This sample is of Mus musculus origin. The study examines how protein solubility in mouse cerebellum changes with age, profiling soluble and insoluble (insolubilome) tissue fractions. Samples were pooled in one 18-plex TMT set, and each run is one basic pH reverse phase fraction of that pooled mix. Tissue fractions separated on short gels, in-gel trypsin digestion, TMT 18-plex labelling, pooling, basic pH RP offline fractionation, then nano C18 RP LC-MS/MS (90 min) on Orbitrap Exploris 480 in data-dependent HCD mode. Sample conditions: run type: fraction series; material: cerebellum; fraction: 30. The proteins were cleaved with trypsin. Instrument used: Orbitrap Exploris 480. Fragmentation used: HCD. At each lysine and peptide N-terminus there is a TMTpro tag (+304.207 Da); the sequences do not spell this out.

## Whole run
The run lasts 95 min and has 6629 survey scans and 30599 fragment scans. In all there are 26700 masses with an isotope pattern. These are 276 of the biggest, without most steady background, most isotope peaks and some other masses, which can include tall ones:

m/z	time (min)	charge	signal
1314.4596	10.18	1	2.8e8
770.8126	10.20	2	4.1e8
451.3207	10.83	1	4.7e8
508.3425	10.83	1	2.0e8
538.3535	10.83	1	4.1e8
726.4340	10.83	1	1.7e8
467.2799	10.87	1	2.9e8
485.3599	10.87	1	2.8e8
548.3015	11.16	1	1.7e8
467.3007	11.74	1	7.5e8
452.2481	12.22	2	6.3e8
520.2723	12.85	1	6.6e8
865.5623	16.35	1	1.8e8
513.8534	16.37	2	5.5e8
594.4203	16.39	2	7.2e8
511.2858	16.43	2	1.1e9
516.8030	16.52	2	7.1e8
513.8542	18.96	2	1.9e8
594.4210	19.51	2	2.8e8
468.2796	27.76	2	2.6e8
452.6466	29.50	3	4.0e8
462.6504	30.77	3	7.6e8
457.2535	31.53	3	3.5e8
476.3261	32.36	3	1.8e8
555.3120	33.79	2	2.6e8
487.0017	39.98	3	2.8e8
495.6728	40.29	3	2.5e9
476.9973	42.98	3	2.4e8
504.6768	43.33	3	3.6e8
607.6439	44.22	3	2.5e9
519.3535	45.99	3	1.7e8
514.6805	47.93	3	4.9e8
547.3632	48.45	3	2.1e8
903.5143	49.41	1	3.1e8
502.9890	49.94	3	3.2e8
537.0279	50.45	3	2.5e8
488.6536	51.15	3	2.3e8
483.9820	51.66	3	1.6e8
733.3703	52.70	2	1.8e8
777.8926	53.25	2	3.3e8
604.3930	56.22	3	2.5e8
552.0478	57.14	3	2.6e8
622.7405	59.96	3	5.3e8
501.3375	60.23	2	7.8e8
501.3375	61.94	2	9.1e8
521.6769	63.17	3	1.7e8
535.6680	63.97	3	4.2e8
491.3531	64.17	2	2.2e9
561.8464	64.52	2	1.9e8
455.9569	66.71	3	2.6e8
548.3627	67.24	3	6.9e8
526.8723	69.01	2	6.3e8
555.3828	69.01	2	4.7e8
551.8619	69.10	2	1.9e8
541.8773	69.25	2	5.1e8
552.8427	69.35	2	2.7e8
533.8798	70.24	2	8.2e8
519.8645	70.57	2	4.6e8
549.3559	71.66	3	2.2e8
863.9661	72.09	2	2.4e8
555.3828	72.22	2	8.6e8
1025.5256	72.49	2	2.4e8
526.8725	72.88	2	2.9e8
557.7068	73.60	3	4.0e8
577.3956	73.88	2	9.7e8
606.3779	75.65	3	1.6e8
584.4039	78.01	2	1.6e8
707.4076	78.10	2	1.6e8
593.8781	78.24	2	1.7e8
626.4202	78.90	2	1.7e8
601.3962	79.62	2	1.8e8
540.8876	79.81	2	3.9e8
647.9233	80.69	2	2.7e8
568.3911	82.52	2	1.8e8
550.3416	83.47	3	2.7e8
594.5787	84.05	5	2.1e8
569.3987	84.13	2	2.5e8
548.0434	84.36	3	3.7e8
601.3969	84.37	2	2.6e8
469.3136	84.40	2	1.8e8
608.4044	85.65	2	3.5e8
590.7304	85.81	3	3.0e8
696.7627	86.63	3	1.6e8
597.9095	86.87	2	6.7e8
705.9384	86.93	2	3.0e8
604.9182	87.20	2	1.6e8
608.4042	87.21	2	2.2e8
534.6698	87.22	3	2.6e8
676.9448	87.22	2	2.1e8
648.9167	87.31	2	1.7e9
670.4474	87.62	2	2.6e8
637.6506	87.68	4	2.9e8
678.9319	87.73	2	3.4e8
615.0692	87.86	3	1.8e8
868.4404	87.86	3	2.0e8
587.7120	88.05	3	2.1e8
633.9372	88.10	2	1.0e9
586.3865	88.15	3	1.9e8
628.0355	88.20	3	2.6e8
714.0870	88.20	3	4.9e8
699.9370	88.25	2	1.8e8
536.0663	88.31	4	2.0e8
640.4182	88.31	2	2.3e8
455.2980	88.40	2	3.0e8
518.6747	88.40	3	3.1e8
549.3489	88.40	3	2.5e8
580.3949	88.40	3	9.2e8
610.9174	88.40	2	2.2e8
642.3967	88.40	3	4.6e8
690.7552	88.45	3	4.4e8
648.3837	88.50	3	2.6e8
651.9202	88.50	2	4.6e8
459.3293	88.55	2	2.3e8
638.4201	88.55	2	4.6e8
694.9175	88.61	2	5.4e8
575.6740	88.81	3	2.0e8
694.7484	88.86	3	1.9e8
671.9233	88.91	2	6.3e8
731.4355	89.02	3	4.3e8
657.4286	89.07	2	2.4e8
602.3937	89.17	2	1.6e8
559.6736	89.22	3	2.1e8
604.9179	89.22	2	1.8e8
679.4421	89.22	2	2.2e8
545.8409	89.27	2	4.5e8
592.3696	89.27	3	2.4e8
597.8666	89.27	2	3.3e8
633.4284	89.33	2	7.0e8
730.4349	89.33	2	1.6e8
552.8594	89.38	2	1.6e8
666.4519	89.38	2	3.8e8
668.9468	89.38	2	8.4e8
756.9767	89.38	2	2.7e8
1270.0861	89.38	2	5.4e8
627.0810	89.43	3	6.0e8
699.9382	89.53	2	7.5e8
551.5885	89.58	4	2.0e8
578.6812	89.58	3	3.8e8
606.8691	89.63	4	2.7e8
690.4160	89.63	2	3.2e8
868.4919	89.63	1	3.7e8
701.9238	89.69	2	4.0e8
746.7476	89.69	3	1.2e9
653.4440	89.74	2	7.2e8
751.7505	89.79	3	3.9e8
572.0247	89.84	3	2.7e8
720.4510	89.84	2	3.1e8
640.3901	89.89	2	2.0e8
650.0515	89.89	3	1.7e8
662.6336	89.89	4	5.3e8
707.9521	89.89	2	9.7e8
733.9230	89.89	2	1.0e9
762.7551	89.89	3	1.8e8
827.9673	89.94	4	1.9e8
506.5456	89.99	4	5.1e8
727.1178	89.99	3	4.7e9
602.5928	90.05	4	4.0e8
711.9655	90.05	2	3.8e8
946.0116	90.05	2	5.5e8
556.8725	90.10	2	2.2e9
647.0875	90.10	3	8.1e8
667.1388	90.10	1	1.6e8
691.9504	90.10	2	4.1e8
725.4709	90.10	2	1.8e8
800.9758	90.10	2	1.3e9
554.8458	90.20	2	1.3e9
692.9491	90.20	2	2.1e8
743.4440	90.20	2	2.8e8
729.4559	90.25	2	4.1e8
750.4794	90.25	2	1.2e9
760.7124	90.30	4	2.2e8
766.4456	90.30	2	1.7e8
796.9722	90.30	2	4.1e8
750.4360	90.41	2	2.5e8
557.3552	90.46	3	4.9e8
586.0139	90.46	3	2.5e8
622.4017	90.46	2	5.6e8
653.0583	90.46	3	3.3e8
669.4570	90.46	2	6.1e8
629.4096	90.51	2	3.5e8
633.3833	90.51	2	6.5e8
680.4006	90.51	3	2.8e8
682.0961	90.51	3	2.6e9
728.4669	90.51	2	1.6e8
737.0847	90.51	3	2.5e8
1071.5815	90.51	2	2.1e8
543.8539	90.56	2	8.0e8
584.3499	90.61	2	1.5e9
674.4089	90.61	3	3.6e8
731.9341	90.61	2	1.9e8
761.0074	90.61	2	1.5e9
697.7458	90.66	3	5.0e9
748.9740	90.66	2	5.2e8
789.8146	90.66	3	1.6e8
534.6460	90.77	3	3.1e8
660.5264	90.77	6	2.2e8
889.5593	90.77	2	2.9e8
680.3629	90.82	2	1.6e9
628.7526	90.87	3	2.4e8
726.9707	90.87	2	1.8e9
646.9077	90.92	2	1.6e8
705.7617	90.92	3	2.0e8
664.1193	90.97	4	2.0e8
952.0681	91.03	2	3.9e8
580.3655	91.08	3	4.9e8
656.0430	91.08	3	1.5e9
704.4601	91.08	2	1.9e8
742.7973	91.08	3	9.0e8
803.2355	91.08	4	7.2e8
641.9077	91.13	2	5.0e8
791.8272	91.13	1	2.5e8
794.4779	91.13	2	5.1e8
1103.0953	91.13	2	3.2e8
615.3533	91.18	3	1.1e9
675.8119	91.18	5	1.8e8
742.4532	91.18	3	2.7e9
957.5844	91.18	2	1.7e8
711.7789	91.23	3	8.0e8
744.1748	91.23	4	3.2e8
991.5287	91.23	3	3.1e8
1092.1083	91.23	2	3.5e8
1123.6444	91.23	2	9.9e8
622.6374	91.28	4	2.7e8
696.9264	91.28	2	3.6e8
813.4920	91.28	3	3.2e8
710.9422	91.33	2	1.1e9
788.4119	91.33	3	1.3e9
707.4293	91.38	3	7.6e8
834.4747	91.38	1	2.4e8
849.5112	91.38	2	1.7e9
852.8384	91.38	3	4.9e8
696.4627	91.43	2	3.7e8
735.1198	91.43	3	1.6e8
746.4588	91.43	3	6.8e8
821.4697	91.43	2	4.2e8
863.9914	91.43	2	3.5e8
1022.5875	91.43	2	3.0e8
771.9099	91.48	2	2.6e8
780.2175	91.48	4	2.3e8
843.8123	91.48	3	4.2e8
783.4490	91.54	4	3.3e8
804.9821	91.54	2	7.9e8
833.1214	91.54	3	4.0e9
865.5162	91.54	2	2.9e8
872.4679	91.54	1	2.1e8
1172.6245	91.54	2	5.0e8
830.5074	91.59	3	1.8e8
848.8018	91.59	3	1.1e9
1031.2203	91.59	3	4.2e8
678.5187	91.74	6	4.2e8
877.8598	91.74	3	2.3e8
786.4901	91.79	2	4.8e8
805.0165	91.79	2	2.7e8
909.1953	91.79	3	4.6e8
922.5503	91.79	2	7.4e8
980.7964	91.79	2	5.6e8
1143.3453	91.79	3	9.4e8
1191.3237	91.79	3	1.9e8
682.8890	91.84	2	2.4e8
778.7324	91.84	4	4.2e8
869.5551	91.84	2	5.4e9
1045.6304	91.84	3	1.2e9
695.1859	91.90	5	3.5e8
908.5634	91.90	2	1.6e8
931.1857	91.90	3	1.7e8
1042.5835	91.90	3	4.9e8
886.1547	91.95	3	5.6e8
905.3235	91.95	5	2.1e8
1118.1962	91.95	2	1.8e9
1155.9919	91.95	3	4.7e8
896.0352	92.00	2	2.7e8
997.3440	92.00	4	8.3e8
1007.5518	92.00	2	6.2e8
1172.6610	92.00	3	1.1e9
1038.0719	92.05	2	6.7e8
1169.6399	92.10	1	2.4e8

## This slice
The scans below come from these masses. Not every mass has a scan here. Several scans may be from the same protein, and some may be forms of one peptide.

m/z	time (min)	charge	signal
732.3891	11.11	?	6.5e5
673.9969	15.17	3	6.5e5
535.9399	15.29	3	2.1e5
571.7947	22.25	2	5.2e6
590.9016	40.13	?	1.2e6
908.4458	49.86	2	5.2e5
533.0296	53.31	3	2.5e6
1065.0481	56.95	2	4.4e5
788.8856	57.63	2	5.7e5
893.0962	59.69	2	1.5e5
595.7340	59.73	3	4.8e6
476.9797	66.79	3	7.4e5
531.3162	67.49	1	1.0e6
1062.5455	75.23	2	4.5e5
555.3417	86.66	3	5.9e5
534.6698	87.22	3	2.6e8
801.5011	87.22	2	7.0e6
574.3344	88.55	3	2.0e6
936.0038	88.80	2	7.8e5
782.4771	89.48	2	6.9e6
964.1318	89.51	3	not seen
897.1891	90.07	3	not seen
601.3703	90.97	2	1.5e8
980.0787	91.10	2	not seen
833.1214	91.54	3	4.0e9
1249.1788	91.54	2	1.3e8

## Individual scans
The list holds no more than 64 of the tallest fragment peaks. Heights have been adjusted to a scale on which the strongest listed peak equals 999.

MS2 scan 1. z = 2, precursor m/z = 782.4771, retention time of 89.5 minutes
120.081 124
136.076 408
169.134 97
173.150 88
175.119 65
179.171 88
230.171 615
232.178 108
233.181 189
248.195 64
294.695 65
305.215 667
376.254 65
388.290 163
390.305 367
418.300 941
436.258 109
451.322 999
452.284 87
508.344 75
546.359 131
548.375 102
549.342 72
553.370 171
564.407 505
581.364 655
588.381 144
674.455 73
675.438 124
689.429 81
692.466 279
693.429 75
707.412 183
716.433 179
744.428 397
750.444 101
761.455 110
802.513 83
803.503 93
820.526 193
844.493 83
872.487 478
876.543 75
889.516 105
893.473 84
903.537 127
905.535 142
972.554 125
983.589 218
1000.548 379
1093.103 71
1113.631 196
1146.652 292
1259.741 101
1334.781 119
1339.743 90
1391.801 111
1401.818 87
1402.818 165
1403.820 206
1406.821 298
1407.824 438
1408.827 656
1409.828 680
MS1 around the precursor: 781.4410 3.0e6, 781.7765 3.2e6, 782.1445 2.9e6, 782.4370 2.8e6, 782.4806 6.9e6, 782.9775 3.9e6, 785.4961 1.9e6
Marked peaks: 136.076 Y immonium, 305.215 whole tag, 390.305 a1, 418.300 b1, 451.322 y1, 553.370 a2, 564.407 y2, 581.364 b2, 674.455 y3-H2O, 675.438 y3-NH3, 692.466 y3, 716.433 a3, 744.428 b3, 802.513 y4-H2O, 803.503 y4-NH3, 820.526 y4, 844.493 a4, 872.487 b4, 972.554 a5, 983.589 y5, 1000.548 b5, 1113.631 b6, 1146.652 y6
Peptide matches: {"LYYQQLK": "near certain, 99%"}
From: Ubiquitin carboxyl-terminal hydrolase 7 (Usp7, Q6A4J8)

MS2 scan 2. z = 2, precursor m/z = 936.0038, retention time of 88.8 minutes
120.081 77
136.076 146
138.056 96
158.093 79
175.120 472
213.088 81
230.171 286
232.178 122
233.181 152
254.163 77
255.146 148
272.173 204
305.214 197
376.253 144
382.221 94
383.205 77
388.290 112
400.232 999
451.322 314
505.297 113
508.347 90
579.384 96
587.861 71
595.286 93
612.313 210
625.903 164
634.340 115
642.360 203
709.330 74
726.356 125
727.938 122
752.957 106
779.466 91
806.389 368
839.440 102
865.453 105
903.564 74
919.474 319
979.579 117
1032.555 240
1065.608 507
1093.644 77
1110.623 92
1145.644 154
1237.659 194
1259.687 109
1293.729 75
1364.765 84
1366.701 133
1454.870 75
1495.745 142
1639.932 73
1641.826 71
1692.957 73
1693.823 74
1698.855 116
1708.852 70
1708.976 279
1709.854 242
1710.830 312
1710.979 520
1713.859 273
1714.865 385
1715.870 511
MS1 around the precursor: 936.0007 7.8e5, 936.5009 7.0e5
Marked peaks: 158.093 y1-NH3, 175.120 y1, 213.088 internal PD, 254.163 y2-H2O, 255.146 y2-NH3, 272.173 y2, 305.214 whole tag, 376.253 b1, 382.221 y3-H2O, 383.205 y3-NH3, 400.232 y3, 505.297 b2, 595.286 y5-NH3, 612.313 y5, 634.340 b3, 709.330 y6-NH3, 726.356 y6, 806.389 b5, 839.440 y7, 919.474 b6, 1032.555 b7, 1065.608 y9, 1145.644 b8, 1237.659 y11, 1259.687 b9, 1366.701 y12, 1495.745 y13
Peptide matches: {"AEEGDLLINPDQPR": "near certain, 99%"}
From: Leucine-rich repeat serine/threonine-protein kinase 2 (Lrrk2, Q5S006)

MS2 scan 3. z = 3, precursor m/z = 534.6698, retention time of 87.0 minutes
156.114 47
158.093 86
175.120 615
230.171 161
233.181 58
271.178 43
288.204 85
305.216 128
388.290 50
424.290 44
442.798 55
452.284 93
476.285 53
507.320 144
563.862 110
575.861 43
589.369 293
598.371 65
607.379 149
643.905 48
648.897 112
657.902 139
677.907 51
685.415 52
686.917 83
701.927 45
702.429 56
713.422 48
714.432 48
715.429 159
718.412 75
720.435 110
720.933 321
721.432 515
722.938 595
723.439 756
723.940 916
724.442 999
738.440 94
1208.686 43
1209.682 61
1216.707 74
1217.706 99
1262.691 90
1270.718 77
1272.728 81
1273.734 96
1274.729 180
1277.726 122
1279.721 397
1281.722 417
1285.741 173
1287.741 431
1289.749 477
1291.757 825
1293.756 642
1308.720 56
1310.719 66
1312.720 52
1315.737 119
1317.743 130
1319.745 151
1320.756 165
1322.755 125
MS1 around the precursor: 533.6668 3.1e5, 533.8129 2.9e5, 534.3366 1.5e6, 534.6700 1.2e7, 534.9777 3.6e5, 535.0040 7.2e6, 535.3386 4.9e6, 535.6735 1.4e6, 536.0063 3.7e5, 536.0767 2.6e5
Marked peaks: 158.093 y1-NH3, 175.120 y1, 271.178 y2-NH3, 288.204 y2, 305.216 whole tag, 424.290 a1, 442.798 b2 2+, 452.284 b1, 476.285 y4, 507.320 b3 2+, 563.862 b4 2+, 575.861 y7 2+, 589.369 y5, 598.371 b5-H2O 2+, 607.379 b5 2+, 648.897 b6-H2O 2+, 657.902 b6 2+, 718.412 y6
Peptide matches: {"FKELSTLR": "near certain, 99%"}
From: Spectrin alpha chain, non-erythrocytic 1 (Sptan1, P16546)

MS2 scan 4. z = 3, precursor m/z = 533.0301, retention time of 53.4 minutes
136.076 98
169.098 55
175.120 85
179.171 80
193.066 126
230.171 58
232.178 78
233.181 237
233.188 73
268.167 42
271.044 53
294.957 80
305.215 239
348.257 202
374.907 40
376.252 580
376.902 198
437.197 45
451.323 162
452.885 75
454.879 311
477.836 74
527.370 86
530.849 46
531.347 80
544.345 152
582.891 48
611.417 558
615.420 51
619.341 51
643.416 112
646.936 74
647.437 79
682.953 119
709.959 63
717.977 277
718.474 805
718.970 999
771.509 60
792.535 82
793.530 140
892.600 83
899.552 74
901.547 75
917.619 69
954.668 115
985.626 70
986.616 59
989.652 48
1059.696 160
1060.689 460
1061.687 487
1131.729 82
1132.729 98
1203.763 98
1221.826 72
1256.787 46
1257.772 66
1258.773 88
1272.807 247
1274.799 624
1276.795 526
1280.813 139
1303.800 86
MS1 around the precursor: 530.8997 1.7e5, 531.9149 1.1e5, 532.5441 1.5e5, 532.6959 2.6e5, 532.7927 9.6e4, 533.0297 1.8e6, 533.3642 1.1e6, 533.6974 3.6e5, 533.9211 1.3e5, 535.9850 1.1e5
Marked peaks: 268.167 internal APV, 305.215 whole tag, 348.257 a1, 376.252 b1, 451.323 y1, 611.417 y6 2+, 647.437 y3, 718.474 y4, 1221.826 y6
Peptide matches: {"AAKAPVK": "likely, 65%", "PVAAKAK": "long shot, 15%"}
From: Probable ATP-dependent RNA helicase DDX27 (Ddx27, Q921N6), if the peptide is right

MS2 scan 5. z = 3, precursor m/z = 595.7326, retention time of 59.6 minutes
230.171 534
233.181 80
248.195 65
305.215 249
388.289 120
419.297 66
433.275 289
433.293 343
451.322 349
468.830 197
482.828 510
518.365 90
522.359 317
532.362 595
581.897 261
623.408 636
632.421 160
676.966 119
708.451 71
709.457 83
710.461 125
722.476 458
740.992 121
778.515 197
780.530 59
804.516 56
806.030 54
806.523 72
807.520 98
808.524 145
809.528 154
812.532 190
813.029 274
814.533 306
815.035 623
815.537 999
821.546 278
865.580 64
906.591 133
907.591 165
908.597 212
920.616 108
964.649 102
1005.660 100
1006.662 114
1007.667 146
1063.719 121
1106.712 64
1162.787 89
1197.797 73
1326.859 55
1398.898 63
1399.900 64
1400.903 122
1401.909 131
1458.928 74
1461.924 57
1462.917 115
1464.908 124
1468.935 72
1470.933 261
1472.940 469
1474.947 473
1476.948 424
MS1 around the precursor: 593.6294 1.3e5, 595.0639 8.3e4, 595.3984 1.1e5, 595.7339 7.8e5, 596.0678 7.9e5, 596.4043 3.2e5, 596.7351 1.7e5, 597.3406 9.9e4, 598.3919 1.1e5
Marked peaks: 305.215 whole tag, 433.275 b1, 433.293 b2 2+, 451.322 y1, 482.828 b3 2+, 522.359 y2, 532.362 b4 2+, 581.897 b5 2+, 623.408 y3, 632.421 b6 2+, 676.966 y7 2+, 722.476 y4, 804.516 y5-NH3, 821.546 y5, 865.580 b2, 920.616 y6, 964.649 b3, 1063.719 b4, 1162.787 b5
Peptide matches: {"QKVVVTAK": "near certain, 99%"}
From: Citramalyl-CoA lyase, mitochondrial (Clybl, Q8R4N0)

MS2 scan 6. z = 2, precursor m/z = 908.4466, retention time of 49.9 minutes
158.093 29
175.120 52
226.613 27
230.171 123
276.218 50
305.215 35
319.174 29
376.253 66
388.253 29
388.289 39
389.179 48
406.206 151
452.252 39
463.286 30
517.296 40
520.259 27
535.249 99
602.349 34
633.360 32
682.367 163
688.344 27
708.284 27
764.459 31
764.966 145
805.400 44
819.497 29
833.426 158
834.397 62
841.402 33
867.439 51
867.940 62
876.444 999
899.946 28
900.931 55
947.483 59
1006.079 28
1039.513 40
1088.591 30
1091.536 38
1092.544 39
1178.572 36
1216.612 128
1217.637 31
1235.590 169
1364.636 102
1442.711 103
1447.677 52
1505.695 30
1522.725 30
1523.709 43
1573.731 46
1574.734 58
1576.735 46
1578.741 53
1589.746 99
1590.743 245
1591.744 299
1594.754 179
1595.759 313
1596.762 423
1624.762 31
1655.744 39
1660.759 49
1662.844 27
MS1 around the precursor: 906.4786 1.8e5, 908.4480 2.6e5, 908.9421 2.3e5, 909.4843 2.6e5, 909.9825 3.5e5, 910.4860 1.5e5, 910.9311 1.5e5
Marked peaks: 158.093 y1-NH3, 175.120 y1, 305.215 whole tag, 319.174 y3, 389.179 y4-NH3, 406.206 y4, 452.252 b1, 517.296 b2-CH4SO, 535.249 y5, 805.400 b6-CH4SO, 834.397 y8, 876.444 precursor-CH4SO 2+, 947.483 y9, 1039.513 b8, 1088.591 b9-CH4SO, 1091.536 y11, 1092.544 y11 M+1, 1178.572 y12, 1217.637 b10-CH4SO, 1235.590 y13, 1364.636 y14
Peptide matches: {"M(+15.99)EGSGSLGLEESGSR": "near certain, 99%"}
From: Nuclear inhibitor of protein phosphatase 1 (Ppp1r8, Q8R3G1)

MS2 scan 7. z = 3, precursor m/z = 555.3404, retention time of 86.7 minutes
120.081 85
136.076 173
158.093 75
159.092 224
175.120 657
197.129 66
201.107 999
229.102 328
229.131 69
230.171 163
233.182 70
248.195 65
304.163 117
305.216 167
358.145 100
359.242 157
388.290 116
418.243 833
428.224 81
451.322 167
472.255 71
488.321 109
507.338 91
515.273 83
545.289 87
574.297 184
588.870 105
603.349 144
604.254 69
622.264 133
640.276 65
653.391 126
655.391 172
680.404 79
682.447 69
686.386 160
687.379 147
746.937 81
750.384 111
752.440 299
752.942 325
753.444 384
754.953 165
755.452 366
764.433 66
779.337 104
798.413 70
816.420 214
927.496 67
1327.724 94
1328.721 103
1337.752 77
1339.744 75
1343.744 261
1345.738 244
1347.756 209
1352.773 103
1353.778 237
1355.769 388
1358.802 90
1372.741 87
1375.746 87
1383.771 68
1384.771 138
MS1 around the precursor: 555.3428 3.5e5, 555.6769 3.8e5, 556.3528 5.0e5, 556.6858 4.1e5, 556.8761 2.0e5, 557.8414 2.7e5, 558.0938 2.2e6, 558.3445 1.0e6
Marked peaks: 136.076 Y immonium, 158.093 y1-NH3, 175.120 y1, 229.131 y2-NH3, 305.216 whole tag, 359.242 y3, 507.338 b3 2+, 588.870 b4 2+, 653.391 b5 2+, 764.433 y6, 927.496 y7
Peptide matches: {"KYLYEIAR": "very likely, 90%"}
From: Albumin (ALB, P02769, Bos taurus), a common contaminant

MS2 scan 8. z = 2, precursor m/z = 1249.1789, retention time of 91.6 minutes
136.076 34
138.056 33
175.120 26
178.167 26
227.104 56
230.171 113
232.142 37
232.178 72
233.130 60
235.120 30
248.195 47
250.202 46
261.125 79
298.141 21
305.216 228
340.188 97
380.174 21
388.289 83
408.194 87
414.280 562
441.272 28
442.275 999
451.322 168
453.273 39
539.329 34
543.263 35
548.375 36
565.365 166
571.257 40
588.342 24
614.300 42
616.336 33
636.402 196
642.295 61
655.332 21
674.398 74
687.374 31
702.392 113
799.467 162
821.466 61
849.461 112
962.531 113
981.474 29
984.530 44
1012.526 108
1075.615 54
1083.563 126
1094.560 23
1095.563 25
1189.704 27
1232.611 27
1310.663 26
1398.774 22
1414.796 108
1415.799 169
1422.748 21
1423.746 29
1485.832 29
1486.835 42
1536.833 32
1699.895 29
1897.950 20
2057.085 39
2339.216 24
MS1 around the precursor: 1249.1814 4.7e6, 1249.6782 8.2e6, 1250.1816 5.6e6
Marked peaks: 136.076 Y immonium, 227.104 internal PE, 233.130 internal PY-CO, 261.125 internal PY, 298.141 internal APE, 305.216 whole tag, 340.188 internal PEL, 408.194 internal PYF, 414.280 a1, 442.275 b1, 451.322 y1, 453.273 internal PELL, 539.329 b2, 565.365 y2, 571.257 internal PYFY, 616.336 internal PELLY, 636.402 y3, 642.295 internal PYFYA, 655.332 b8 2+, 674.398 a3, 702.392 b3, 799.467 y4, 821.466 a4, 849.461 b4, 962.531 y5, 984.530 a5, 1012.526 b5, 1075.615 y6, 1083.563 b6, 1414.796 y9, 1415.799 y9 M+1, 1422.748 b9, 1423.746 b9 M+1, 1485.832 y10, 1486.835 y10 M+1
Peptide matches: {"HPYFYAPELLYYANK": "near certain, 99%"}
From: Albumin (ALB, P02769, Bos taurus), a common contaminant

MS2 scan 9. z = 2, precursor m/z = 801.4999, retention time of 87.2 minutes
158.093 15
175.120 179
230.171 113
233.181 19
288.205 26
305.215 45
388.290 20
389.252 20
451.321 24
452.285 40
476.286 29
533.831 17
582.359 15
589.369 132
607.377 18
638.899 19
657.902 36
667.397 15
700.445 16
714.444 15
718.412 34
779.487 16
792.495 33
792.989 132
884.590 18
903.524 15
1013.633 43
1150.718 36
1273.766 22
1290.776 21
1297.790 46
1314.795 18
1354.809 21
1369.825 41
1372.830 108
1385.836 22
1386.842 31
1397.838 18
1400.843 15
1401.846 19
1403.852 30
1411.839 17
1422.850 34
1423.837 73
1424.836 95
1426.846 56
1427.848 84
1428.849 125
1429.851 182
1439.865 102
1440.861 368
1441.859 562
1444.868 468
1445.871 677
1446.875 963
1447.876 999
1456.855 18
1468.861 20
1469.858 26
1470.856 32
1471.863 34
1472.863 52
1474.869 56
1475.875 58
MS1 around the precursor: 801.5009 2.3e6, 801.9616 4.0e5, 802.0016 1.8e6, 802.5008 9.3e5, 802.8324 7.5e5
The same neutral mass as scan 3, in a different charge state and at about the same time. Shared peaks include that scan's b1, b5 2+, b6 2+, y1, y2, y4, y5 and y6.
Marked peaks: 158.093 y1-NH3, 175.120 y1, 288.205 y2, 305.215 whole tag, 389.252 y3, 452.285 b1, 476.286 y4, 589.369 y5, 607.377 b5 2+, 657.902 b6 2+, 714.444 b7 2+, 718.412 y6, 792.495 precursor-H2O 2+, 792.989 precursor-NH3 2+, 884.590 b2, 1013.633 b3, 1150.718 y7, 1314.795 b6
Peptide matches: {"FKELSTLR": "very likely, 90%"}
From: Spectrin alpha chain, non-erythrocytic 1 (Sptan1, P16546)

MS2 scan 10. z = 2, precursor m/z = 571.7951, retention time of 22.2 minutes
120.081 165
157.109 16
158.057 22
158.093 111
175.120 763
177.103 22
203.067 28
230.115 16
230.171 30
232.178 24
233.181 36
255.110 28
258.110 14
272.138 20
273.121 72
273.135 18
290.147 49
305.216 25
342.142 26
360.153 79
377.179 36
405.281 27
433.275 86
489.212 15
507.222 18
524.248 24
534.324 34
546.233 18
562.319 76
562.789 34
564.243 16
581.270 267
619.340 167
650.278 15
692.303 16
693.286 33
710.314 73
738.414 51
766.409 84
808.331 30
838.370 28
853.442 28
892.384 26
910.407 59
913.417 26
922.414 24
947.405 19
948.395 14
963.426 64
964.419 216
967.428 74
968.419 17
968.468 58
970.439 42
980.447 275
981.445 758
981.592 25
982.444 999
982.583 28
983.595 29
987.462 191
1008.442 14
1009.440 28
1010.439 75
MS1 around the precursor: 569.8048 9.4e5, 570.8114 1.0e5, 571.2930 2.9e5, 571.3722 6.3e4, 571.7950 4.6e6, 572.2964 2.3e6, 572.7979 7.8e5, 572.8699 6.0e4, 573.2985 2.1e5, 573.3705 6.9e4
Marked peaks: 120.081 F immonium, 157.109 y1-H2O, 158.093 y1-NH3, 175.120 y1, 203.067 internal SD, 272.138 y2-H2O, 273.121 y2-NH3, 290.147 y2, 305.216 whole tag, 360.153 y3-NH3, 377.179 y3, 405.281 a1, 433.275 b1, 507.222 y4-NH3, 524.248 y4, 534.324 a2, 562.319 b2, 562.789 precursor-H2O 2+, 564.243 y5-NH3, 581.270 y5, 619.340 b3, 692.303 y6-H2O, 693.286 y6-NH3, 710.314 y6, 738.414 a4, 766.409 b4, 853.442 b5, 968.468 b6
Peptide matches: {"QEGFSDR": "near certain, 99%"}
From: Apoptosis-inducing factor 3 (Aifm3, Q3TY86)

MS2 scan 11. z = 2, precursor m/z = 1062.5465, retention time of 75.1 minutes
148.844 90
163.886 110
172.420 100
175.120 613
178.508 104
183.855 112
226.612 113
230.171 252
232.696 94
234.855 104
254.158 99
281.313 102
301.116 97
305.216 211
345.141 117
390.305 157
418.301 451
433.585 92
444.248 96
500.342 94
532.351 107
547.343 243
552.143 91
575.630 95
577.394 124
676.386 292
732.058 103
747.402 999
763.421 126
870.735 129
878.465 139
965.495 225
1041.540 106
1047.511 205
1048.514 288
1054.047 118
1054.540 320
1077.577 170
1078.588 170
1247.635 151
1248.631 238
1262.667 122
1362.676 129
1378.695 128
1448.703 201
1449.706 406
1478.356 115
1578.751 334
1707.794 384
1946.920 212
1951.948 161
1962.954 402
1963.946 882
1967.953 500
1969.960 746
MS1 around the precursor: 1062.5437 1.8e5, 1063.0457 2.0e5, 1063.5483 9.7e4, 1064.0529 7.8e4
Marked peaks: 175.120 y1, 301.116 internal GQD, 305.216 whole tag, 345.141 internal DQT, 390.305 a1, 418.301 b1, 444.248 internal QTLT, 547.343 b2, 676.386 b3, 747.402 y6, 763.421 b4, 1047.511 y9, 1077.577 b7, 1078.588 b7 M+1, 1247.635 y11, 1262.667 b9, 1448.703 y13
Peptide matches: {"LEESNSIGQDQTLTER": "near certain, 99%"}
From: SRSF protein kinase 1 (Srpk1, O70551)

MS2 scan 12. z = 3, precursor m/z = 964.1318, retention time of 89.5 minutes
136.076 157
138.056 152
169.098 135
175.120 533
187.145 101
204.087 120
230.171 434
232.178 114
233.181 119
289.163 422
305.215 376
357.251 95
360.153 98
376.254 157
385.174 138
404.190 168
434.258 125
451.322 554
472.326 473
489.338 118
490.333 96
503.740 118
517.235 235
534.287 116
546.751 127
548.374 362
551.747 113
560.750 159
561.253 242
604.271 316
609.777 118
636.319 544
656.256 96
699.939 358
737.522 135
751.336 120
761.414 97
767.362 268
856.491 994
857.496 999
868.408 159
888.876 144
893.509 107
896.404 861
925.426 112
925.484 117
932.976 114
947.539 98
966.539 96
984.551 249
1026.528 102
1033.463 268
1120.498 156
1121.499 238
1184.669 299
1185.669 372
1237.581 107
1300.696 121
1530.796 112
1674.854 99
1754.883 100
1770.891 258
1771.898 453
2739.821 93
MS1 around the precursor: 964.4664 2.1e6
Marked peaks: 175.120 y1, 305.215 whole tag, 385.174 internal PATD, 434.258 b1, 472.326 y4, 517.235 b6 2+, 551.747 b7-H2O 2+, 560.750 b7 2+, 636.319 b3, 767.362 b4, 856.491 y8, 857.496 y8 M+1, 868.408 a5, 896.404 b5, 966.539 y9-H2O, 984.551 y9, 1033.463 b6, 1120.498 b7, 1184.669 y11, 1185.669 y11 M+1, 1770.891 y17, 1771.898 y17 M+1
Peptide matches: {"ESDMEHSPSGTEDSLQPATDLLAR": "very likely, 90%"}
From: Zinc finger protein ZFPM2 (Zfpm2, Q8CCH7)

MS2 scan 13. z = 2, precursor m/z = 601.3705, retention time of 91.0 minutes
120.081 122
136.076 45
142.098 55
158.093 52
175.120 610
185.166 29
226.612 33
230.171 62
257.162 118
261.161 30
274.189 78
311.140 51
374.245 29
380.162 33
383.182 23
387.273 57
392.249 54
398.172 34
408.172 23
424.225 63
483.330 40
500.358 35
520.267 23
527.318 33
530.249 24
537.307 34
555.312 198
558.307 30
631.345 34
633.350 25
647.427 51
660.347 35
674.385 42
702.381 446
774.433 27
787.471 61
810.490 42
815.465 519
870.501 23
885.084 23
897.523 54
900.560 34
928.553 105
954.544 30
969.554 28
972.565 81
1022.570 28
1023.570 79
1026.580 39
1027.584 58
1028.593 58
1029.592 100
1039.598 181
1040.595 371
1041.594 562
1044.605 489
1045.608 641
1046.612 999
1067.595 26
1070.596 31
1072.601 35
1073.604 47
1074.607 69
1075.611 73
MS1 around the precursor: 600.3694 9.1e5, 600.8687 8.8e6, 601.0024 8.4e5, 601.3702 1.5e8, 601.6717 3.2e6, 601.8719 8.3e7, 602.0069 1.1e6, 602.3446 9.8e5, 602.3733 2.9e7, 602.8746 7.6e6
Marked peaks: 120.081 F immonium, 136.076 Y immonium, 158.093 y1-NH3, 175.120 y1, 257.162 y2-NH3, 274.189 y2, 374.245 internal FLI, 387.273 y3, 392.249 b1, 424.225 internal YFL, 483.330 y4-NH3, 500.358 y4, 527.318 a2, 537.307 internal YFLI, 555.312 b2, 647.427 y5, 674.385 a3, 702.381 b3, 787.471 a4, 810.490 y6, 815.465 b4, 900.560 a5, 928.553 b5
Peptide matches: {"SYFLIVR": "near certain, 99%"}
From: Dynamin-1-like protein (Dnm1l, Q8K1M6)

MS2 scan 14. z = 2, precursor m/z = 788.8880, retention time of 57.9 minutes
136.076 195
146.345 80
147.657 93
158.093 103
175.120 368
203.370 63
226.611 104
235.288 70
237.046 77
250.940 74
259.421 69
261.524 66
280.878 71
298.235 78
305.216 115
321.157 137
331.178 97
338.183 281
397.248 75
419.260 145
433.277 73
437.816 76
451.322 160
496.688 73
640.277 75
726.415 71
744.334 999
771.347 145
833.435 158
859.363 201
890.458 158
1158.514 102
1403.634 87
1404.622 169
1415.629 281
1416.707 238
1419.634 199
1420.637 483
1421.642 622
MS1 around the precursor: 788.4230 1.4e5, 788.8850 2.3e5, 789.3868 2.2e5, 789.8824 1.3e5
Marked peaks: 136.076 Y immonium, 158.093 y1-NH3, 175.120 y1, 305.216 whole tag, 321.157 y2-NH3, 338.183 y2, 419.260 b1, 744.334 y6, 833.435 b5, 859.363 y7, 890.458 b6, 1158.514 y10
Peptide matches: {"NGLEDGYGEYR": "near certain, 99%"}
From: Alsin (Als2, Q920R0)

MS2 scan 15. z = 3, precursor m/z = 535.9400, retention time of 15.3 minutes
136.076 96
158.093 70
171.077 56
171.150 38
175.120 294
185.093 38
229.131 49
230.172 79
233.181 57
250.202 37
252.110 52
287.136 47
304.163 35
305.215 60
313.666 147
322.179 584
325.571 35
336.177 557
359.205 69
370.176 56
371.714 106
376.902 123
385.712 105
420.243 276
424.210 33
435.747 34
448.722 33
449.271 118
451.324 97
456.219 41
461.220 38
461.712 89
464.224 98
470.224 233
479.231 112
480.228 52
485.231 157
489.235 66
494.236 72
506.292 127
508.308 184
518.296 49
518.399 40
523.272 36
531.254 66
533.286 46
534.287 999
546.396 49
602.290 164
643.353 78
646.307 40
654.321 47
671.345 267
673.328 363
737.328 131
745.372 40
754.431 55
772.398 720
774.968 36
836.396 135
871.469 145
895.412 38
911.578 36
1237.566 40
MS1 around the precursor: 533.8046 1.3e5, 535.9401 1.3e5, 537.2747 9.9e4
Marked peaks: 158.093 y1-NH3, 175.120 y1, 287.136 y2-NH3, 304.163 y2, 305.215 whole tag, 336.177 b3 2+, 385.712 b4 2+, 420.243 b1, 506.292 a2, 531.254 y5-CH4SO, 534.287 b2, 602.290 y6-CH4SO, 643.353 a3, 654.321 b3-NH3, 671.345 b3, 673.328 y7-CH4SO, 737.328 y7, 772.398 y8-CH4SO, 836.396 y8, 871.469 y9-CH4SO
Peptide matches: {"DNHVVAAGSM(+15.99)ER": "near certain, 99%"}
From: Nicotinate-nucleotide pyrophosphorylase [carboxylating] (Qprt, Q91X91)

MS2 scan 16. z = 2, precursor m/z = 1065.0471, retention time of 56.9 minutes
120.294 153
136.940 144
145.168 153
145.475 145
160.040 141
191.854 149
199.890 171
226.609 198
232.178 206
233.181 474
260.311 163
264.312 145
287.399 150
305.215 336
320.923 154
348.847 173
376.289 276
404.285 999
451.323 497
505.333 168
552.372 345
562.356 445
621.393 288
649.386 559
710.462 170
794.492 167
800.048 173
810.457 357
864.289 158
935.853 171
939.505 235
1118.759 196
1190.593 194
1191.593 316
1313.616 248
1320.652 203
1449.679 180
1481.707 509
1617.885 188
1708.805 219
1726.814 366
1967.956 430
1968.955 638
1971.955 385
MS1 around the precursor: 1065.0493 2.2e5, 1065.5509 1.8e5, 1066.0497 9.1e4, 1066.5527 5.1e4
Marked peaks: 305.215 whole tag, 376.289 a1, 404.285 b1, 451.323 y1, 505.333 b2, 552.372 y2, 562.356 b3, 621.393 a4, 649.386 b4, 810.457 y4, 939.505 y5, 1190.593 b9
Peptide matches: {"VTGSPAEEDEEETK": "near certain, 99%"}
From: Coilin (Coil, Q5SU73)

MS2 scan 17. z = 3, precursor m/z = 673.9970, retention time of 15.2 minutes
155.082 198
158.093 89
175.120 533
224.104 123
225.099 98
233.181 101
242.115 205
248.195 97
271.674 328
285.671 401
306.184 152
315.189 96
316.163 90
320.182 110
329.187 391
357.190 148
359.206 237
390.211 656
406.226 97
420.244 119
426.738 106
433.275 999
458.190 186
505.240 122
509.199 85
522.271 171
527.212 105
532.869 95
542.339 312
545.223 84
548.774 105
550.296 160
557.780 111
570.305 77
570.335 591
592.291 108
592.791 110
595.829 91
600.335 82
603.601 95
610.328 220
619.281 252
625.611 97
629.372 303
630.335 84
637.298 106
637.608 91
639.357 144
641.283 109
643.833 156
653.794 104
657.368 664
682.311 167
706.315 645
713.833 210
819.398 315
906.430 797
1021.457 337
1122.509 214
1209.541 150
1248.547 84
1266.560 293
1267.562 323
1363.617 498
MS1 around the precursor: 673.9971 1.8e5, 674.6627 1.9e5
Marked peaks: 155.082 internal PG, 158.093 y1-NH3, 175.120 y1, 224.104 internal SPG-H2O, 225.099 internal HS, 242.115 internal SPG, 285.671 b2 2+, 320.182 b3-H2O 2+, 329.187 b3 2+, 390.211 y3, 406.226 b5 2+, 433.275 b1, 458.190 internal PGSTD, 505.240 y4, 542.339 a2, 545.223 internal PGSTDS, 548.774 b8-H2O 2+, 557.780 b8 2+, 570.335 b2, 592.291 b9-H2O 2+, 592.791 b9-H2O 2+ M+1, 619.281 y5, 629.372 a3, 639.357 b3-H2O, 657.368 b3, 682.311 y13 2+, 706.315 y6, 819.398 y7, 906.430 y8, 1021.457 y9, 1122.509 y10, 1209.541 y11, 1248.547 y12-H2O, 1266.560 y12, 1267.562 y12 M+1, 1363.617 y13
Peptide matches: {"QHSPGSTDSLSNDSQR": "near certain, 99%"}
From: Protein CBFA2T2 (Cbfa2t2, O70374)

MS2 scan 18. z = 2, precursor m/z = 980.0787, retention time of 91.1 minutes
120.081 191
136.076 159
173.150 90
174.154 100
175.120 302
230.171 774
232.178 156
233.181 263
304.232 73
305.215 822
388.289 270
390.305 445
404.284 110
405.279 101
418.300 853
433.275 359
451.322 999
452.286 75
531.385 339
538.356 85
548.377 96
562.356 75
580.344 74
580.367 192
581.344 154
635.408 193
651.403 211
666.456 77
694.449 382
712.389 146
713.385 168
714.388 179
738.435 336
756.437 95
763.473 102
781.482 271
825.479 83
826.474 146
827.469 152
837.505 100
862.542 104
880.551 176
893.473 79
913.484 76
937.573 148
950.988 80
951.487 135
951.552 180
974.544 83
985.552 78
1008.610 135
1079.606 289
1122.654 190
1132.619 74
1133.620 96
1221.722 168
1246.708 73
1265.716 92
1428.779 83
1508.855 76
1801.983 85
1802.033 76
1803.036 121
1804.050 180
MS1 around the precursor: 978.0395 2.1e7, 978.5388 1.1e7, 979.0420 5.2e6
Marked peaks: 136.076 Y immonium, 305.215 whole tag, 390.305 a1, 418.300 b1, 451.322 y1, 531.385 b2, 562.356 y2-H2O, 580.367 y2, 651.403 y3, 666.456 a3, 694.449 b3, 738.435 y4, 763.473 b4-H2O, 781.482 b4, 837.505 y5, 862.542 b5-H2O, 880.551 b5, 937.573 b6, 951.552 y6, 1008.610 b7, 1079.606 y8, 1122.654 b8, 1221.722 b9, 1265.716 y10, 1428.779 y11
Peptide matches: {"LLYSVGANVSAEK": "near certain, 99%"}
From: von Willebrand factor A domain-containing protein 8 (Vwa8, Q8CC88)

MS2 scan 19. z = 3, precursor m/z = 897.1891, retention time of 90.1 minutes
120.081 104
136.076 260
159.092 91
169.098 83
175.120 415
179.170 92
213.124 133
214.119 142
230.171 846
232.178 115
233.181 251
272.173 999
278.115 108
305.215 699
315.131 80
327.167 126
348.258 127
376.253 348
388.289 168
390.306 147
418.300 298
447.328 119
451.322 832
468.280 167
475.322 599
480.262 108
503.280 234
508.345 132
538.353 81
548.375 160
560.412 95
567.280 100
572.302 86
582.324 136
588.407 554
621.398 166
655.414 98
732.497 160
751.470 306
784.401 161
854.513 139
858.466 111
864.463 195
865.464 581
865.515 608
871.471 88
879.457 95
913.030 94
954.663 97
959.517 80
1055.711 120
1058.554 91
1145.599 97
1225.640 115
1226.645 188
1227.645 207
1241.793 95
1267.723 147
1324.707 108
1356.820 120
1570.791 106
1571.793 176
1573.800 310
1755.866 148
Marked peaks: 136.076 Y immonium, 159.092 W immonium, 305.215 whole tag, 315.131 internal QAD, 348.258 a1, 376.253 b1, 447.328 a2, 451.322 y1, 475.322 b2, 560.412 a3, 588.407 b3, 621.398 y5 2+, 751.470 b4, 865.515 b5, 913.030 y11 2+, 954.663 y3, 1055.711 y4, 1241.793 y5, 1356.820 y6
Peptide matches: {"AVIYNPATQADWTAKK": "near certain, 99%"}
From: Myosin-10 (Myh10, Q61879)

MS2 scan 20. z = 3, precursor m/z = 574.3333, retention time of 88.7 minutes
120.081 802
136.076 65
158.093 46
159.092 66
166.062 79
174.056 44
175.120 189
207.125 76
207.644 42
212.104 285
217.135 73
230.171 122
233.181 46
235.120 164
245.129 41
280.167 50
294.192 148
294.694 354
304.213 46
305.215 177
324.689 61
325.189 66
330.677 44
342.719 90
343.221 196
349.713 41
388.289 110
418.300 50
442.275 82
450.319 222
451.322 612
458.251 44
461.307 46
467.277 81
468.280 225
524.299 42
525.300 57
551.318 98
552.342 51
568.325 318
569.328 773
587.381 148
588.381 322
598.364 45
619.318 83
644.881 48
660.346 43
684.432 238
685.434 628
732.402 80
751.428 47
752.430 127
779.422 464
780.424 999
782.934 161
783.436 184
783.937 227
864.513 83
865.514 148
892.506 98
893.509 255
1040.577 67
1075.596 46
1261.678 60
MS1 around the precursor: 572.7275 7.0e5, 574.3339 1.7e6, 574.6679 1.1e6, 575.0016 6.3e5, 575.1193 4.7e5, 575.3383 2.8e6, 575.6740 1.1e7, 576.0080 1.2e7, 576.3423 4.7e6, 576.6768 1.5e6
Marked peaks: 158.093 y1-NH3, 159.092 W immonium, 175.120 y1, 305.215 whole tag, 325.189 y9 3+, 461.307 b1, 568.325 precursor-H2O 3+, 619.318 y6, 732.402 y7
Peptide matches: {"RWTQLLANSATR": "very likely, 90%"}
From: Spectrin alpha chain, non-erythrocytic 1 (Sptan1, P16546)

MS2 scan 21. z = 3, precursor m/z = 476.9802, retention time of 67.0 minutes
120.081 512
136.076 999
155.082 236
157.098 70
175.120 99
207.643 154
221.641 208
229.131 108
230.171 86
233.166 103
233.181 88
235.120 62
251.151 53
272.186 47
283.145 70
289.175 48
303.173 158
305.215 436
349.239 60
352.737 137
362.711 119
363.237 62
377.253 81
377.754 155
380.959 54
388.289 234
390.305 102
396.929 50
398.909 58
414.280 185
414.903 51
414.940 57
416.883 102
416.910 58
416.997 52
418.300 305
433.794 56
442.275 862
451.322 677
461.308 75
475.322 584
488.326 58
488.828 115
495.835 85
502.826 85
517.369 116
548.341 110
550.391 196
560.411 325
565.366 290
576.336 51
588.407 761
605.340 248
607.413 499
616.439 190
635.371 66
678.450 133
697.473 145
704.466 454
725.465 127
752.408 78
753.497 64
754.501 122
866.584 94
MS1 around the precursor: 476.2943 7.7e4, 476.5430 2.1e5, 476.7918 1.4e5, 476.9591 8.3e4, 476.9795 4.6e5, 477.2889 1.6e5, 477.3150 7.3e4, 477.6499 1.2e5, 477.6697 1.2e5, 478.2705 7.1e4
Marked peaks: 305.215 whole tag, 352.737 y4 2+, 363.237 b4 2+, 390.305 a1, 418.300 b1, 451.322 y1, 475.322 b2, 550.391 y2, 560.411 a3, 588.407 b3, 607.413 y3, 697.473 a4, 704.466 y4, 725.465 b4
Peptide matches: {"LGLHPGVK": "near certain, 99%"}
From: Melanoma-associated antigen D1 (Tro, Q6DIC6)

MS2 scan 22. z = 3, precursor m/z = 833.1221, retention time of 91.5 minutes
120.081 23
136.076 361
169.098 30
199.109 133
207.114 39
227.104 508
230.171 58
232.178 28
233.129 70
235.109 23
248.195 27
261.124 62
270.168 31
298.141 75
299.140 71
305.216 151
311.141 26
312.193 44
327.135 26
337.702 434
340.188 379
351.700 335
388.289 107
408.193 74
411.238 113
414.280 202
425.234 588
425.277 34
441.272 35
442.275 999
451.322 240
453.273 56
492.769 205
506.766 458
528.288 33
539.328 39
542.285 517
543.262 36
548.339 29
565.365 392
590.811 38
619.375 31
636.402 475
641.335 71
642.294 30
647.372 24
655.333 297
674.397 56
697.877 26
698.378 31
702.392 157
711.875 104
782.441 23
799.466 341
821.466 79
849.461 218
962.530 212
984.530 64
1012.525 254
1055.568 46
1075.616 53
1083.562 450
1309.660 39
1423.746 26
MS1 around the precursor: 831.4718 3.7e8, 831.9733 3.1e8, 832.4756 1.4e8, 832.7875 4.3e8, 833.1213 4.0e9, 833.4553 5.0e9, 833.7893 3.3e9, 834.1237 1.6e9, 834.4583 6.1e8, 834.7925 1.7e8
The same neutral mass as scan 8, at another charge and at about the same time. Recurring here: that scan's b6, b8 2+, y1, y2, y3, y4, y5 and y6.
Marked peaks: 120.081 F immonium, 136.076 Y immonium, 169.098 internal AP, 199.109 internal PE-CO, 207.114 internal YA-CO, 227.104 internal PE, 233.129 internal PY-CO, 235.109 internal YA, 261.124 internal PY, 270.168 b2 2+, 298.141 internal APE, 299.140 internal YY-CO, 305.216 whole tag, 311.141 internal YF, 327.135 internal YY, 340.188 internal PEL, 351.700 b3 2+, 408.193 internal PYF, 414.280 a1, 425.234 b4 2+, 442.275 b1, 451.322 y1, 453.273 internal PELL, 506.766 b5 2+, 539.328 b2, 542.285 b6 2+, 548.339 y2-NH3, 565.365 y2, 590.811 b7 2+, 619.375 y3-NH3, 636.402 y3, 642.294 internal PYFYA, 655.333 b8 2+, 674.397 a3, 702.392 b3, 711.875 b9 2+, 782.441 y4-NH3, 799.466 y4, 821.466 a4, 849.461 b4, 962.530 y5, 984.530 a5, 1012.525 b5, 1055.568 a6, 1075.616 y6, 1083.562 b6, 1309.660 b8
Peptide matches: {"HPYFYAPELLYYANK": "near certain, 99%"}
From: Albumin (ALB, P02769, Bos taurus), a common contaminant

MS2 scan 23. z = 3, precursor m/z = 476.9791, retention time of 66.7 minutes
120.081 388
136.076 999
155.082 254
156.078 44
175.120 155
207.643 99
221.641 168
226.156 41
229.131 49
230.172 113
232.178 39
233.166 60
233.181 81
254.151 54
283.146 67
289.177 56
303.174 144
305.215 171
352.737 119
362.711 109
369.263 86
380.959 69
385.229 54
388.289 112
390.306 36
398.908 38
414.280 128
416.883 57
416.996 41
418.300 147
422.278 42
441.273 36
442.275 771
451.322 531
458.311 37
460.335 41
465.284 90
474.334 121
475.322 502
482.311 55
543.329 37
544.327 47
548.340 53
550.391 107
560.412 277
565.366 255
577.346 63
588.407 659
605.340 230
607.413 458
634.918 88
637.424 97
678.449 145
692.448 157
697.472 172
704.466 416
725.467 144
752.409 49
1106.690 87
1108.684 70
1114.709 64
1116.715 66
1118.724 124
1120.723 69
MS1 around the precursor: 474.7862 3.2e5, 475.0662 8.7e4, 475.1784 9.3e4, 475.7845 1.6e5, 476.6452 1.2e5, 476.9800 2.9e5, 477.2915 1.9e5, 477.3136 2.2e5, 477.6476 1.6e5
Same precursor as scan 21 and at about the same time. Shared peaks include that scan's b2, b3, b4, y1, y2, y3, y4 and y4 2+.
Marked peaks: 254.151 internal PGV, 305.215 whole tag, 352.737 y4 2+, 390.306 a1, 418.300 b1, 451.322 y1, 475.322 b2, 550.391 y2, 560.412 a3, 588.407 b3, 607.413 y3, 697.472 a4, 704.466 y4, 725.467 b4
Peptide matches: {"LGLHPGVK": "near certain, 99%"}
From: Melanoma-associated antigen D1 (Tro, Q6DIC6)

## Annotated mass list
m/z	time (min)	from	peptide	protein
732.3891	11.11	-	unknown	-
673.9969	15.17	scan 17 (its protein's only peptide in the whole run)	QHSPGSTDSLSNDSQR	Cbfa2t2 (rests on one peptide)
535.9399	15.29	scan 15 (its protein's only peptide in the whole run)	DNHVVAAGSM(+15.99)ER	Qprt (rests on one peptide)
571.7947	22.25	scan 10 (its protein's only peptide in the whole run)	QEGFSDR	Aifm3 (rests on one peptide)
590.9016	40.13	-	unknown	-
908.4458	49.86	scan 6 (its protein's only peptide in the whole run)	M(+15.99)EGSGSLGLEESGSR	Ppp1r8 (rests on one peptide)
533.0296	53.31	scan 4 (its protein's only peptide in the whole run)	AAKAPVK (uncertain)	Ddx27, if the peptide is right (rests on one peptide)
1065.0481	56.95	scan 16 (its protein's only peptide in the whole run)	VTGSPAEEDEEETK	Coil (rests on one peptide)
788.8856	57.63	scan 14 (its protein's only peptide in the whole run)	NGLEDGYGEYR	Als2 (rests on one peptide)
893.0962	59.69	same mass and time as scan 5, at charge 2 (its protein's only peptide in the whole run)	QKVVVTAK	Clybl (rests on one peptide)
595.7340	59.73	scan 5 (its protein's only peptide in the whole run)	QKVVVTAK	Clybl (rests on one peptide)
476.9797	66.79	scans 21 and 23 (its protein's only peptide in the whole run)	LGLHPGVK	Tro (rests on one peptide)
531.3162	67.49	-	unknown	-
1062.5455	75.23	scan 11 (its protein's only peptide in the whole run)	LEESNSIGQDQTLTER	Srpk1 (rests on one peptide)
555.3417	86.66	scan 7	KYLYEIAR	ALB of Bos taurus, a contaminant
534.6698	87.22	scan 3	FKELSTLR	Sptan1
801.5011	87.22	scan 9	FKELSTLR	Sptan1
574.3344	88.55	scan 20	RWTQLLANSATR	Sptan1
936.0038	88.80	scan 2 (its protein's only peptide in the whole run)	AEEGDLLINPDQPR	Lrrk2 (rests on one peptide)
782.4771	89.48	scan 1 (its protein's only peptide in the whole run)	LYYQQLK	Usp7 (rests on one peptide)
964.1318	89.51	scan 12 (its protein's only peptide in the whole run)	ESDMEHSPSGTEDSLQPATDLLAR	Zfpm2 (rests on one peptide)
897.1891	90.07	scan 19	AVIYNPATQADWTAKK	Myh10
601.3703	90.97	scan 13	SYFLIVR	Dnm1l
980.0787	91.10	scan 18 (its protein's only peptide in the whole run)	LLYSVGANVSAEK	Vwa8 (rests on one peptide)
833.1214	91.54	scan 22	HPYFYAPELLYYANK	ALB of Bos taurus, a contaminant
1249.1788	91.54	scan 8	HPYFYAPELLYYANK	ALB of Bos taurus, a contaminant

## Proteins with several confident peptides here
- Scans 3, 9 and 20: 2 peptides of Spectrin alpha chain, non-erythrocytic 1 (Sptan1, P16546). These scans cover residues 29-36 and 2064-2075 of its 2472 residues.
- Scans 7, 8 and 22: 2 peptides of Albumin (ALB, P02769, Bos taurus), a common contaminant. These scans cover residues 160-167 and 169-183 of its 607 residues.